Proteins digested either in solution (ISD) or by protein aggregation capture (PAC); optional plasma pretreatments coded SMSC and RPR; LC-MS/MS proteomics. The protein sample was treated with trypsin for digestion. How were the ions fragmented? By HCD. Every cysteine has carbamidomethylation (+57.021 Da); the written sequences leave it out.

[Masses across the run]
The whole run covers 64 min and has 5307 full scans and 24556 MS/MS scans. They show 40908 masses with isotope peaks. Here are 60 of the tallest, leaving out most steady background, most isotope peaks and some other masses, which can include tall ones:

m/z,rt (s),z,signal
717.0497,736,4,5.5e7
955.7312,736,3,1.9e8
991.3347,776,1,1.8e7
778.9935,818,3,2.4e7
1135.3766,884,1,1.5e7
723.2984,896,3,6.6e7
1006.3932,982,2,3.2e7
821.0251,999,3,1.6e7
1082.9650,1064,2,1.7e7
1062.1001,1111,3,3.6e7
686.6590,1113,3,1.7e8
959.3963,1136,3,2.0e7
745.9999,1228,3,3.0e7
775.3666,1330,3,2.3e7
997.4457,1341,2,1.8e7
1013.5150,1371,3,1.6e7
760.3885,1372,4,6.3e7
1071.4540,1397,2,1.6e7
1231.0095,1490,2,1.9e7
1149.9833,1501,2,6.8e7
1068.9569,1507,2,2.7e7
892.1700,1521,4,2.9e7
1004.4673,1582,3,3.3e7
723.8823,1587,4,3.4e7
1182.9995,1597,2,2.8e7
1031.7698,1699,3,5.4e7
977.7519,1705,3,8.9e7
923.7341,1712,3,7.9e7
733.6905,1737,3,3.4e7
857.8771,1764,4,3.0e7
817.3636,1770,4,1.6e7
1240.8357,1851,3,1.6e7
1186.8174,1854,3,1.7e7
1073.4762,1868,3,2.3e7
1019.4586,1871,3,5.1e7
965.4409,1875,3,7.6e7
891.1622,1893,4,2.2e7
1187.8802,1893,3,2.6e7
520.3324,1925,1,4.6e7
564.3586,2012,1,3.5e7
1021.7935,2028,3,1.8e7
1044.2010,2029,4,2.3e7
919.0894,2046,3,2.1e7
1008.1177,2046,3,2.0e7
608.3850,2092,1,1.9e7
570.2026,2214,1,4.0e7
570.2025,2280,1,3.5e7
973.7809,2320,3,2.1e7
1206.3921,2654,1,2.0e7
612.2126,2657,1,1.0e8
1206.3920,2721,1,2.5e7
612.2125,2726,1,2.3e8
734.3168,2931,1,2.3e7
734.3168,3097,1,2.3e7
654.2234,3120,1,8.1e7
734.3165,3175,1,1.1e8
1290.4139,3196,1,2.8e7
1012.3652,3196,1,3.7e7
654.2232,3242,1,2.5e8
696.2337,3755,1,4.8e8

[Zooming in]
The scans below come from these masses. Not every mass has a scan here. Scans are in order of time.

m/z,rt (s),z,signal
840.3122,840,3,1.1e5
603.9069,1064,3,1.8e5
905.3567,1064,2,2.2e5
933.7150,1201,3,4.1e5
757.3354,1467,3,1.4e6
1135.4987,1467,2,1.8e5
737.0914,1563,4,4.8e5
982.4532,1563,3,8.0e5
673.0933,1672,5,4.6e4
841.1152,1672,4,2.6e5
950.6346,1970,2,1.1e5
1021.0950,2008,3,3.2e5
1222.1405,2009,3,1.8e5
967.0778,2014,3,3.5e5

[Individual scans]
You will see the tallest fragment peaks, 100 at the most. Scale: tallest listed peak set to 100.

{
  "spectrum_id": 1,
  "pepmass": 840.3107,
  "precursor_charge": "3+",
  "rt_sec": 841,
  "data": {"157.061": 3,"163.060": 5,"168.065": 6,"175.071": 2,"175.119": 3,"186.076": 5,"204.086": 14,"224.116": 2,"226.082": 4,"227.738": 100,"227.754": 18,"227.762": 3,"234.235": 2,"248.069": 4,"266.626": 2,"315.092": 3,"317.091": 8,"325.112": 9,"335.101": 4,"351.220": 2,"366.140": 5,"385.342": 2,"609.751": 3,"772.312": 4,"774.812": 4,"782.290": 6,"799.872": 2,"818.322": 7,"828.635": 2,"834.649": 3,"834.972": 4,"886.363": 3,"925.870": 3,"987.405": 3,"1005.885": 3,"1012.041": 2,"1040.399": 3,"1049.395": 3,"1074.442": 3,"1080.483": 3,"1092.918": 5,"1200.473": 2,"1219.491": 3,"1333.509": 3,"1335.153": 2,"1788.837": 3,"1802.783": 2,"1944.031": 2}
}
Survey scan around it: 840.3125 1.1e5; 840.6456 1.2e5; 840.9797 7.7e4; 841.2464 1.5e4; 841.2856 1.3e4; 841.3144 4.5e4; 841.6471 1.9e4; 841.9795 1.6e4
Interpreted peaks: 157.061: b2-18, 175.071: b2, 175.119: y1, 317.091: b3-18, 335.101: b3, 609.751: y11^2, 772.312: y6, 774.812: y15^2, 782.290: y22^3, 818.322: y16^2, 834.649: p-17^3, 886.363: y7, 925.870: y18^2, 987.405: y8, 1005.885: y19^2, 1040.399: y20-18^2, 1049.395: y20^2, 1074.442: y9, 1092.918: y21^2, 1200.473: y11-18, 1333.509: y12
First choice: SSCSSCSQSGSADGSSTNGCNHER [99%]

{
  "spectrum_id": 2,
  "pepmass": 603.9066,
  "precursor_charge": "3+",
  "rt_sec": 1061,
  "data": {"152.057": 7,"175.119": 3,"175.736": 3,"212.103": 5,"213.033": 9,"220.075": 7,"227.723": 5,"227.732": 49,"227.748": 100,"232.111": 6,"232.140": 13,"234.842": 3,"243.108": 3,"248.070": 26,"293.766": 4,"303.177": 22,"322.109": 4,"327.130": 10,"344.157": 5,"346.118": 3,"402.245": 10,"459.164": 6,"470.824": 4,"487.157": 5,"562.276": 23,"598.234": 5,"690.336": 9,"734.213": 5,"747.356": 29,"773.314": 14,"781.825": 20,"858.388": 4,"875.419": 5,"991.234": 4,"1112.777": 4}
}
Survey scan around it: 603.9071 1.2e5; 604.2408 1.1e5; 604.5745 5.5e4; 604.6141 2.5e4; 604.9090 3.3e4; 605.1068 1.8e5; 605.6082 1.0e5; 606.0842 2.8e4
Interpreted peaks: 175.119: y1, 212.103: int(PN), 220.075: a2, 232.140: y2, 243.108: int(NQ), 248.070: b2, 303.177: y3, 327.130: int(PND), 346.118: int(GQC), 402.245: y4, 459.164: b4, 487.157: int(CPND), 562.276: y5, 598.234: p-17^3, 690.336: y6, 747.356: y7, 773.314: y14-17^2, 781.825: y14^2, 858.388: y8-17, 875.419: y8
First choice: SCPNDCSNQGQCVAGR [99%]

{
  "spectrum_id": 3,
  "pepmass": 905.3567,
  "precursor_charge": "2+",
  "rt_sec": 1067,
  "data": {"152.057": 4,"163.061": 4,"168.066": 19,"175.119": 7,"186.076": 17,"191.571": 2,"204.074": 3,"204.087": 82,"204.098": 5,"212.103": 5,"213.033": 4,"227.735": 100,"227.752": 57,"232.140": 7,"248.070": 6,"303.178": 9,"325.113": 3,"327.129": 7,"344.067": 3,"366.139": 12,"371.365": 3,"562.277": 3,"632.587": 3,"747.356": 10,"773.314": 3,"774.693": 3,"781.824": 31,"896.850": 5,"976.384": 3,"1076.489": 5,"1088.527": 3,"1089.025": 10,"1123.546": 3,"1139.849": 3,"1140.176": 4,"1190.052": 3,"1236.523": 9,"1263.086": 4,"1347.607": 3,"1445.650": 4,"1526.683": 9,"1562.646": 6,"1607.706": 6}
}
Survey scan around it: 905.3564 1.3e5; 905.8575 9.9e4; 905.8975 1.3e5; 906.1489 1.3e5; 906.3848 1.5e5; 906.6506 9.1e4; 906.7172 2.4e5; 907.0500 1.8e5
Same neutral mass as scan 2, in a different charge state and at about the same time. The peaks in common include scan 2's b2, y1, y2, y3, y5, y7 and y14^2.
Interpreted peaks: 175.119: y1, 232.140: y2, 248.070: b2, 303.178: y3, 327.129: int(PND), 562.277: y5, 747.356: y7, 773.314: y14-17^2, 781.824: y14^2, 896.850: p-17^2, 1076.489: y10, 1236.523: y11, 1562.646: y14
First choice: SCPNDCSNQGQCVAGR [99%]

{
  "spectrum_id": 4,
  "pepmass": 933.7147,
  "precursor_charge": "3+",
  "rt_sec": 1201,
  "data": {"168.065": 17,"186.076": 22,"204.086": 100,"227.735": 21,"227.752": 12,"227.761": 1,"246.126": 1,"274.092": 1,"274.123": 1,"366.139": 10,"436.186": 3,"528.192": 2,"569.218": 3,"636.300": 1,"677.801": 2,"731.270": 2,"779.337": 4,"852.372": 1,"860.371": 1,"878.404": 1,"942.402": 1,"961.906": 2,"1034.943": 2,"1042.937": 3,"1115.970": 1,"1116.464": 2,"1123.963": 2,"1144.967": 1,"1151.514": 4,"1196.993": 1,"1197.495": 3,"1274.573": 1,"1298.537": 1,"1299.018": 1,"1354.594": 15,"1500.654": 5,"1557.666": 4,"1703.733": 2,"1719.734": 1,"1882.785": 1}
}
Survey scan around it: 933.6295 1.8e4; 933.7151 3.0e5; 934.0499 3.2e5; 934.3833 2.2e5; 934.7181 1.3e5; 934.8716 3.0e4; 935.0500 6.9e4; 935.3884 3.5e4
Interpreted peaks: 168.065: oxonium HexNAc-2H2O, 186.076: oxonium HexNAc-H2O, 204.086: oxonium HexNAc, 246.126: a2, 274.123: b2, 366.139: oxonium HexHexNAc, 436.186: y3, 528.192: oxonium Hex2HexNAc, 636.300: y5, 677.801: Y1^2, 779.337: Y2^2, 852.372: Y2+Fuc^2, 860.371: Y3^2, 878.404: y7, 1151.514: Y0, 1354.594: Y1, 1500.654: Y1+Fuc, 1557.666: Y2, 1703.733: Y2+Fuc, 1719.734: Y3
First choice: CIN[Glycan:HexNAc5Hex3Fuc1]QSICEK [90%]

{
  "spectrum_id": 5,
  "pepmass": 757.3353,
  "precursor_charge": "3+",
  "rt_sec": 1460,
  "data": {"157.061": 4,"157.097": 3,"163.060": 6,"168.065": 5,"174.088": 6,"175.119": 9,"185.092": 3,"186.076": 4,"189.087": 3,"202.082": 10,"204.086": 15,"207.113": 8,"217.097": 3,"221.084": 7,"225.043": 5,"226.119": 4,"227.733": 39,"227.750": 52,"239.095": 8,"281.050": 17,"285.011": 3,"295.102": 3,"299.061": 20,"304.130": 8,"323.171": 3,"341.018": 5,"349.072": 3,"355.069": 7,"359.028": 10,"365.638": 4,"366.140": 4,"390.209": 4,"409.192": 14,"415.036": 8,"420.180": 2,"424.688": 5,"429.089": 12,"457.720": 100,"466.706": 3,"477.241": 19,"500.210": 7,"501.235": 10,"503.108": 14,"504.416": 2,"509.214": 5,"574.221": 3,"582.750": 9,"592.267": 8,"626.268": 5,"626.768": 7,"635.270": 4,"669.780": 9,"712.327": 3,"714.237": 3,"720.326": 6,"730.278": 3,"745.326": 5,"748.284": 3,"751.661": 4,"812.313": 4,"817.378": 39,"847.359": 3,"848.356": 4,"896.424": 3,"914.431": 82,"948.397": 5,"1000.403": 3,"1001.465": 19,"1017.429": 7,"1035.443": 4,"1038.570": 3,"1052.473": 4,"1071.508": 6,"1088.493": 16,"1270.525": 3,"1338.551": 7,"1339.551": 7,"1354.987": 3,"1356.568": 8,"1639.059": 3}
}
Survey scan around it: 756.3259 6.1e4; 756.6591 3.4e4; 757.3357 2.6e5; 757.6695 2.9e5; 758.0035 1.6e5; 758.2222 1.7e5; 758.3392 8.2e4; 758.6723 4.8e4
Interpreted peaks: 157.097: int(SP-28), 174.088: a2, 175.119: y1, 185.092: int(SP), 189.087: int(TS), 202.082: b2, 226.119: int(PQ), 323.171: int(PPQ), 390.209: y3, 409.192: y7^2, 457.720: y8^2, 477.241: y4, 501.235: y9^2, 574.221: b6, 592.267: y5, 712.327: y13^2, 720.326: y6, 730.278: b8-18, 748.284: b8, 751.661: p-17^3, 817.378: y7, 847.359: b9, 896.424: y8-18, 914.431: y8, 948.397: b10, 1001.465: y9, 1017.429: b11-18, 1088.493: y10, 1338.551: b14-18, 1339.551: b14-18 13C, 1356.568: b14
First choice: NSGSNNSSVTSFSSPPQDSSQR [99%]

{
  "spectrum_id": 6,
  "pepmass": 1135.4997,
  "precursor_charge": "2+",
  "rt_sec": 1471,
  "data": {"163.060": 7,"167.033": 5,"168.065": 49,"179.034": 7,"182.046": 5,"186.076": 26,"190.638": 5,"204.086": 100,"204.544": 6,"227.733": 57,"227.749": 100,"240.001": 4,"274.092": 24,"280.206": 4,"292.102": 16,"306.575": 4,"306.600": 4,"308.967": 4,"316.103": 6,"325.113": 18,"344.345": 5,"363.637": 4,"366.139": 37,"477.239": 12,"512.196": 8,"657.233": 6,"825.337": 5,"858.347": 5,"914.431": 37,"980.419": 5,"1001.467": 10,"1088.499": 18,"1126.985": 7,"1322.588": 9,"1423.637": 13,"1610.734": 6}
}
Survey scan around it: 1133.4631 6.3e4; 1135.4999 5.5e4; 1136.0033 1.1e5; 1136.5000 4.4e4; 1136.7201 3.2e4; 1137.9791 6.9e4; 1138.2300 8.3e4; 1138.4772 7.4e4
The same neutral mass as scan 5, at another charge and at about the same time. The peaks in common include scan 5's y4, y8, y9 and y10.
Interpreted peaks: 477.239: y4, 914.431: y8, 1001.467: y9, 1088.499: y10, 1126.985: p-17^2, 1322.588: y12, 1423.637: y13
First choice: NSGSNNSSVTSFSSPPQDSSQR [90%]

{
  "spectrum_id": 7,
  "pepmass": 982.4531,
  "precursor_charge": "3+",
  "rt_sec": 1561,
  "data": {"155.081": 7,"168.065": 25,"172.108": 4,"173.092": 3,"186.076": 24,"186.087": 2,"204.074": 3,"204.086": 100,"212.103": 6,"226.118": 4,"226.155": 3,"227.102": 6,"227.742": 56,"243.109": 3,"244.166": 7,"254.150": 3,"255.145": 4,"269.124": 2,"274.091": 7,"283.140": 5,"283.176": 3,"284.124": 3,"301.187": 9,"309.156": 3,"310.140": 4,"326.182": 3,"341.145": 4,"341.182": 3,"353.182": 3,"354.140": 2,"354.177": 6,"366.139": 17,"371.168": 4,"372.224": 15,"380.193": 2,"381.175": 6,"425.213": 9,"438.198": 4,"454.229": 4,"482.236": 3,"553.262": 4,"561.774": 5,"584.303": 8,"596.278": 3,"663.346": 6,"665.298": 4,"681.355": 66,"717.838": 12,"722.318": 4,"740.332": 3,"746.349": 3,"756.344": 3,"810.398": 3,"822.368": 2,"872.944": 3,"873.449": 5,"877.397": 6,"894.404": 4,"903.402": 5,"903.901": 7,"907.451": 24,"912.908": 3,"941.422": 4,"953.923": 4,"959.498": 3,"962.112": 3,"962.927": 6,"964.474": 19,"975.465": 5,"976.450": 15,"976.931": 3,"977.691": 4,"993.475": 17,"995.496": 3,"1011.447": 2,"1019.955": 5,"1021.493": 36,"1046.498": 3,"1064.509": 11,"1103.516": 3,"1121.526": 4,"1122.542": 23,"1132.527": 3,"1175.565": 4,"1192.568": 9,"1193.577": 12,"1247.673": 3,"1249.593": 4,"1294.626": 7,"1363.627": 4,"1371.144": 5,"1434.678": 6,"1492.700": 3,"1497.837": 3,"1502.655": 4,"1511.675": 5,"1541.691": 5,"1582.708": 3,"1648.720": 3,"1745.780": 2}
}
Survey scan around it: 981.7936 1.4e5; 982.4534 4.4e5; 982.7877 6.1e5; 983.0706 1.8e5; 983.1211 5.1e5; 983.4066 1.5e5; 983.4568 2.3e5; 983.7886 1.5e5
Interpreted peaks: 155.081: b2, 173.092: int(TA), 186.087: int(NA), 212.103: b3, 226.118: int(PGA), 226.155: y2-18, 227.102: int(PE), 243.109: int(AGN), 244.166: y2, 254.150: int(PGV), 255.145: a4, 283.140: b4, 283.176: y3-18, 284.124: int(GPE), 301.187: y3, 310.140: int(PPD), 326.182: a5, 341.145: int(GGPE), 341.182: y7^2, 354.177: b5, 372.224: y4, 381.175: int(GPEP), 425.213: b6, 438.198: int(PPDAG), 454.229: y9^2, 482.236: b7, 553.262: y12-17^2, 561.774: y12^2, 584.303: y6, 596.278: b9, 663.346: y7-18, 665.298: b10-18, 681.355: y7, 722.318: b11-18, 740.332: b11, 756.344: y16^2, 810.398: y8, 877.397: y19^2, 894.404: b13, 903.901: y20-18^2, 907.451: y9, 912.908: y20^2, 941.422: y21^2, 964.474: y10, 975.465: b14-18, 976.450: p-18^3, 993.475: b14, 1021.493: y11, 1046.498: b15-18, 1064.509: b15, 1103.516: y25^2, 1121.526: b16, 1122.542: y12, 1175.565: y13-18, 1192.568: b17, 1193.577: y13, 1249.593: b18, 1294.626: y14, 1363.627: b19, 1434.678: b20, 1511.675: y16, 1582.708: y17
First choice: GPGAAAGGGSGPGVAGAGNAGCTATGGPEPPDAGPK [99%]

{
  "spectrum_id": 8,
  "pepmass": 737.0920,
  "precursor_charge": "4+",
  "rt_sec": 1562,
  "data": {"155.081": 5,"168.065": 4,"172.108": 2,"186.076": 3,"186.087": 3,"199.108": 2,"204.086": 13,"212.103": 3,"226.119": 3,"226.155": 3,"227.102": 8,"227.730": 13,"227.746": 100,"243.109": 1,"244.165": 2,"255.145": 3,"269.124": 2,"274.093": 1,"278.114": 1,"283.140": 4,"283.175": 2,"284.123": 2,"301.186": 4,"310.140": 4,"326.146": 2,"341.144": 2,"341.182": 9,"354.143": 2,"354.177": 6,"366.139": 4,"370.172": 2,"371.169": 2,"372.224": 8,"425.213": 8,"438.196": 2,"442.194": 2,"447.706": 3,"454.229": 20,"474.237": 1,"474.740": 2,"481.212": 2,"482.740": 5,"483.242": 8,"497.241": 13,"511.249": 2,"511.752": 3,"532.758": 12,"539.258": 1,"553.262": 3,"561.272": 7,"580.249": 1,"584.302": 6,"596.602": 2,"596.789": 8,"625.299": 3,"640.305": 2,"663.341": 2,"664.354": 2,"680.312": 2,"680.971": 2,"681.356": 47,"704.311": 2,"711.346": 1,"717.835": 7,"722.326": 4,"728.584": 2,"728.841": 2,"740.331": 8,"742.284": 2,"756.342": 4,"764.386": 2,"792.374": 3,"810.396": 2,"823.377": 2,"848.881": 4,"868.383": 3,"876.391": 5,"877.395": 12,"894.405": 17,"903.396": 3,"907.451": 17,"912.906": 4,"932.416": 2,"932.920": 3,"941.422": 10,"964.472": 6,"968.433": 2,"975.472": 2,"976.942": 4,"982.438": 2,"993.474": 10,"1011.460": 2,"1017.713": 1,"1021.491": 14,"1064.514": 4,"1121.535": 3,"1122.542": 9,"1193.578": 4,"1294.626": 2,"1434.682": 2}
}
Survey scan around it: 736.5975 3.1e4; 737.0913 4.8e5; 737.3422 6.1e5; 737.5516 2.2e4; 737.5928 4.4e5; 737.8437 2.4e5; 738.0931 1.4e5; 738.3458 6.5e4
The same neutral mass as scan 7, in a different charge state and at about the same time. Recurring here: scan 7's y11, y12, y13, y14, y16^2, y19^2, y20^2 and y21^2.
Interpreted peaks: 155.081: b2, 186.087: int(NA), 199.108: int(PE-28), 212.103: b3, 226.119: int(PGA), 226.155: y2-18, 227.102: int(PE), 243.109: int(AGN), 244.165: y2, 255.145: a4, 283.140: b4, 283.175: y3-18, 284.123: int(GPE), 301.186: y3, 310.140: int(PPD), 341.144: int(GGPE), 341.182: y7^2, 354.177: b5, 372.224: y4, 425.213: b6, 438.196: int(PPDAG), 454.229: y9^2, 482.740: y10^2, 511.249: y11^2, 539.258: b8, 553.262: y12-17^2, 584.302: y6, 663.341: y7-18, 681.356: y7, 722.326: b11-18, 740.331: b11, 756.342: y16^2, 810.396: y8, 848.881: y18^2, 868.383: y19-18^2, 876.391: b13-18, 877.395: y19^2, 894.405: b13, 907.451: y9, 912.906: y20^2, 932.416: y21-18^2, 932.920: y21-18^2 13C, 941.422: y21^2, 964.472: y10, 968.433: y22-17^2, 975.472: b14-18, 976.942: y22^2, 993.474: b14, 1021.491: y11, 1064.514: b15, 1121.535: b16, 1122.542: y12, 1193.578: y13, 1294.626: y14, 1434.682: b20
First choice: GPGAAAGGGSGPGVAGAGNAGCTATGGPEPPDAGPK [99%]

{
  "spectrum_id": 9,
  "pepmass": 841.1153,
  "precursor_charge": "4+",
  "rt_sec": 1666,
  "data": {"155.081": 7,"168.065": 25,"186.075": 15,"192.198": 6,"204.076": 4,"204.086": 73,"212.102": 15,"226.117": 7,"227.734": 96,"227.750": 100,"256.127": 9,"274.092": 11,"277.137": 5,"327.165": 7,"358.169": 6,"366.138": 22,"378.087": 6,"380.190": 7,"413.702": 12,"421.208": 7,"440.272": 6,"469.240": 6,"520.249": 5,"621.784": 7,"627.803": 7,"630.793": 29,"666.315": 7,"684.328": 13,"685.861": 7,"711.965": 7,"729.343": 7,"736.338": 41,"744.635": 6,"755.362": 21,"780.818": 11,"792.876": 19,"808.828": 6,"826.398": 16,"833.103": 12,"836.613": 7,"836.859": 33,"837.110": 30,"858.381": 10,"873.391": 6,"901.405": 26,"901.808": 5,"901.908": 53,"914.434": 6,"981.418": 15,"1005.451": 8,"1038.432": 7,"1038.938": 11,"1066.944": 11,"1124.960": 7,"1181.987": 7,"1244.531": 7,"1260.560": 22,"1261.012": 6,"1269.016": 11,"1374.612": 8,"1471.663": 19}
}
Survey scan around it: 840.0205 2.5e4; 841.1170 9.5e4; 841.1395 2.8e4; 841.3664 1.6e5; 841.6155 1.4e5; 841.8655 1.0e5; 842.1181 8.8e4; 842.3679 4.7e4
Interpreted peaks: 226.117: int(PGA), 256.127: b3, 327.165: b4, 378.087: int(CGC), 380.190: b5-18, 440.272: y3, 469.240: b6, 621.784: y10-18^2, 630.793: y10^2, 666.315: b9-18, 684.328: b9, 729.343: y5, 736.338: y12^2, 755.362: b10, 792.876: y13^2, 826.398: b11, 836.613: p-18^4, 836.859: p-17^4, 837.110: p-17^4 13C, 858.381: y6, 901.405: y15^2, 901.908: y15^2 13C, 981.418: y16^2, 1005.451: y7, 1038.432: y17^2, 1038.938: y17^2 13C, 1066.944: y18^2, 1260.560: y10, 1374.612: y11, 1471.663: y12
First choice: TPGAAASGAAASSNDGNCGCLPNPGTFEECHRK [99%]

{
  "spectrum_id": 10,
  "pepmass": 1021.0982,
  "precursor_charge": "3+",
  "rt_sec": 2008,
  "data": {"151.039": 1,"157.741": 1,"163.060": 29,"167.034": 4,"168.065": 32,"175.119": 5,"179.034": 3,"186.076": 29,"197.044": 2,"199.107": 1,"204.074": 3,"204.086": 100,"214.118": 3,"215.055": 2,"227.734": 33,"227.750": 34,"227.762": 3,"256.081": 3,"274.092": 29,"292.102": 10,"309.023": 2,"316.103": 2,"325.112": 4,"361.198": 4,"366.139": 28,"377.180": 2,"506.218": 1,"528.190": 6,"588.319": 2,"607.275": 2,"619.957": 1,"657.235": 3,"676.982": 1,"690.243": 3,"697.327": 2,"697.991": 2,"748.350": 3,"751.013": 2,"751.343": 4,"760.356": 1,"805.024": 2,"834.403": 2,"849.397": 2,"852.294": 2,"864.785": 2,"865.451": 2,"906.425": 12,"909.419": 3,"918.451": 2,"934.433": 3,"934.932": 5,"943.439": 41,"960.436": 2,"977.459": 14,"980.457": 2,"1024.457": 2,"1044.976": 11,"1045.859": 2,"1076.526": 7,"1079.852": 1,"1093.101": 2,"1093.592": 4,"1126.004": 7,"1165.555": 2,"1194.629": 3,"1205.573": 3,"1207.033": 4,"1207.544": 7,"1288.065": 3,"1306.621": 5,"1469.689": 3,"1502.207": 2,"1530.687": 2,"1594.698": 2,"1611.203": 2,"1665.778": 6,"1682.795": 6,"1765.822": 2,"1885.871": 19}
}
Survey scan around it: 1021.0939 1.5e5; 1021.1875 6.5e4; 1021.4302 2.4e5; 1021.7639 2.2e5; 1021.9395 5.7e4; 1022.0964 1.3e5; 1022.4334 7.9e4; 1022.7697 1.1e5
Interpreted peaks: 168.065: oxonium HexNAc-2H2O, 175.119: y1, 186.076: oxonium HexNAc-H2O, 204.086: oxonium HexNAc, 214.118: b2, 361.198: y2, 366.139: oxonium HexHexNAc, 377.180: b3, 528.190: oxonium Hex2HexNAc, 588.319: y4, 607.275: b5, 748.350: y5, 751.013: Y3^3, 751.343: Y3^3 13C, 760.356: b7-17, 805.024: Y4^3, 834.403: b8, 849.397: y6, 906.425: y7, 943.439: Y1^2, 960.436: y8-17, 977.459: y8, 1044.976: Y2^2, 1076.526: y9, 1126.004: Y3^2, 1205.573: y10, 1207.033: Y4^2, 1207.544: Y4^2 13C, 1288.065: Y5^2, 1306.621: y11, 1469.689: y12, 1682.795: Y0, 1885.871: Y1
First choice: VNYTEVAGTCNLWR carrying about 1378 Da of N-glycan of unsettled composition [90%]

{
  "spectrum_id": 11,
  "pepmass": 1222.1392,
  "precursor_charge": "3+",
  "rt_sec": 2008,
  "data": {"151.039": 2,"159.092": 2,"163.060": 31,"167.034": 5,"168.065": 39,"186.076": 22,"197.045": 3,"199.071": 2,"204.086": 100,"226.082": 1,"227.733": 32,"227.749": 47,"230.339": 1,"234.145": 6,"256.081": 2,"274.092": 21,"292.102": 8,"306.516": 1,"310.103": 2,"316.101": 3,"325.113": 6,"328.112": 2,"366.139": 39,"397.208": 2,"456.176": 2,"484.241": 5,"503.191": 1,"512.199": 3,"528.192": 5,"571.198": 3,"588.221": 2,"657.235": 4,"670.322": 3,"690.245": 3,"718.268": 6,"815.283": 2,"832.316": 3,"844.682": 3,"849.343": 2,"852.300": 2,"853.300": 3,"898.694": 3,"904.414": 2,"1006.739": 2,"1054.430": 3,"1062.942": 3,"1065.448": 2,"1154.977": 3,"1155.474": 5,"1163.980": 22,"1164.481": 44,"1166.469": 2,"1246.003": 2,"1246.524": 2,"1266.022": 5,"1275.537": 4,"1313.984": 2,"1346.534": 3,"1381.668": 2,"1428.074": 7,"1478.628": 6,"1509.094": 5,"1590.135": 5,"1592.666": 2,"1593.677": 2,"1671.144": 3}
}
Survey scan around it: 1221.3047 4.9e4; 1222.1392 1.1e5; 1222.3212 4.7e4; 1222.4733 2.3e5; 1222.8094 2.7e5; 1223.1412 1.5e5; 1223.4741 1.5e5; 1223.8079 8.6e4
Interpreted peaks: 159.092: imm W, 168.065: oxonium HexNAc-2H2O, 186.076: oxonium HexNAc-H2O, 199.071: b2-17, 204.086: oxonium HexNAc, 234.145: y2, 328.112: b3-17, 366.139: oxonium HexHexNAc, 397.208: y3, 456.176: b4-18, 484.241: y4, 528.192: oxonium Hex2HexNAc, 571.198: b5-17, 588.221: b5, 670.322: y5, 718.268: b6-17, 832.316: b7-17, 849.343: b7, 904.414: y7, 1163.980: Y1^2, 1164.481: Y1^2 13C, 1275.537: y10, 1346.534: Y3^2
First choice: QSEENFNPNCSFWSYSK, glycosylated (about 1541 Da of glycan, composition uncertain) [90%]

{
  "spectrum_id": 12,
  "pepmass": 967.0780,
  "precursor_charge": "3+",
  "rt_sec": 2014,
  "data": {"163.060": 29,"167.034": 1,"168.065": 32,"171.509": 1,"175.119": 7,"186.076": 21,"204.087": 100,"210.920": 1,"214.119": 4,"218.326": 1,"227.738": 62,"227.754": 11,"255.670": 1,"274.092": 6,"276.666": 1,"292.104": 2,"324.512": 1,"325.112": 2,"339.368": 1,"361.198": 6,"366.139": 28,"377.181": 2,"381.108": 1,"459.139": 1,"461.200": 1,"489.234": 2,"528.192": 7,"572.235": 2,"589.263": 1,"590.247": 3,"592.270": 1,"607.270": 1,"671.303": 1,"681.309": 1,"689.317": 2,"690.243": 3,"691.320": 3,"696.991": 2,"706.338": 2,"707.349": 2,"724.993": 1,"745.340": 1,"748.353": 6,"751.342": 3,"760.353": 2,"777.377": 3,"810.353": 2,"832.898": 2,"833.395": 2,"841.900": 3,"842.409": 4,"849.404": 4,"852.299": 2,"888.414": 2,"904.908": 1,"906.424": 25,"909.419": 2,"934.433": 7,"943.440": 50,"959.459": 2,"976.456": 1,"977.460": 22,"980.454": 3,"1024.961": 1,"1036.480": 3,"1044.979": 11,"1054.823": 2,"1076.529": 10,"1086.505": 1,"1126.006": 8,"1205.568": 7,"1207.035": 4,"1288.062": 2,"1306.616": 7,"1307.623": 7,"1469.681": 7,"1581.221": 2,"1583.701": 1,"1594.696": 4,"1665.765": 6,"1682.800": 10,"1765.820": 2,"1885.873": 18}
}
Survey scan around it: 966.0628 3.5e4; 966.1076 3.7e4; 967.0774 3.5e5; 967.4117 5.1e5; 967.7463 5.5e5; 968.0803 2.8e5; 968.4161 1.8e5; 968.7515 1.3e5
Interpreted peaks: 168.065: oxonium HexNAc-2H2O, 175.119: y1, 186.076: oxonium HexNAc-H2O, 204.087: oxonium HexNAc, 214.119: b2, 361.198: y2, 366.139: oxonium HexHexNAc, 377.181: b3, 461.200: b4-17, 489.234: y8^2, 528.192: oxonium Hex2HexNAc, 589.263: b5-18, 590.247: b5-17, 607.270: b5, 689.317: b6-17, 696.991: Y2^3, 706.338: b6, 748.353: y5, 760.353: b7-17, 777.377: b7, 841.900: Y0^2, 842.409: Y0^2 13C, 849.404: y6, 888.414: y7-18, 906.424: y7, 943.440: Y1^2, 959.459: y8-18, 977.460: y8, 1044.979: Y2^2, 1076.529: y9, 1126.006: Y3^2, 1205.568: y10, 1207.035: Y4^2, 1288.062: Y5^2, 1306.616: y11, 1307.623: y11 13C, 1469.681: y12, 1682.800: Y0, 1885.873: Y1
First choice: VNYTEVAGTCNLWR carrying about 1216 Da of N-glycan of unsettled composition [90%]

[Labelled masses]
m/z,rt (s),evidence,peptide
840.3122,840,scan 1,SSCSSCSQSGSADGSSTNGCNHER
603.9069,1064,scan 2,SCPNDCSNQGQCVAGR
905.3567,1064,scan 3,SCPNDCSNQGQCVAGR
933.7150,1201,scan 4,CIN[Glycan:HexNAc5Hex3Fuc1]QSICEK
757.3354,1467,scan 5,NSGSNNSSVTSFSSPPQDSSQR
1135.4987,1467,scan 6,NSGSNNSSVTSFSSPPQDSSQR
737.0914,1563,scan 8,GPGAAAGGGSGPGVAGAGNAGCTATGGPEPPDAGPK
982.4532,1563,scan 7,GPGAAAGGGSGPGVAGAGNAGCTATGGPEPPDAGPK
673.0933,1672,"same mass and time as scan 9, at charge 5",TPGAAASGAAASSNDGNCGCLPNPGTFEECHRK
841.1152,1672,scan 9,TPGAAASGAAASSNDGNCGCLPNPGTFEECHRK
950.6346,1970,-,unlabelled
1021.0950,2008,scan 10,"VNYTEVAGTCNLWR, glycosylated (about 1378 Da of glycan, composition uncertain)"
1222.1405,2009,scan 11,"QSEENFNPNCSFWSYSK with an N-glycan of about 1541 Da, composition not settled"
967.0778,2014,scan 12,VNYTEVAGTCNLWR carrying about 1216 Da of N-glycan of unsettled composition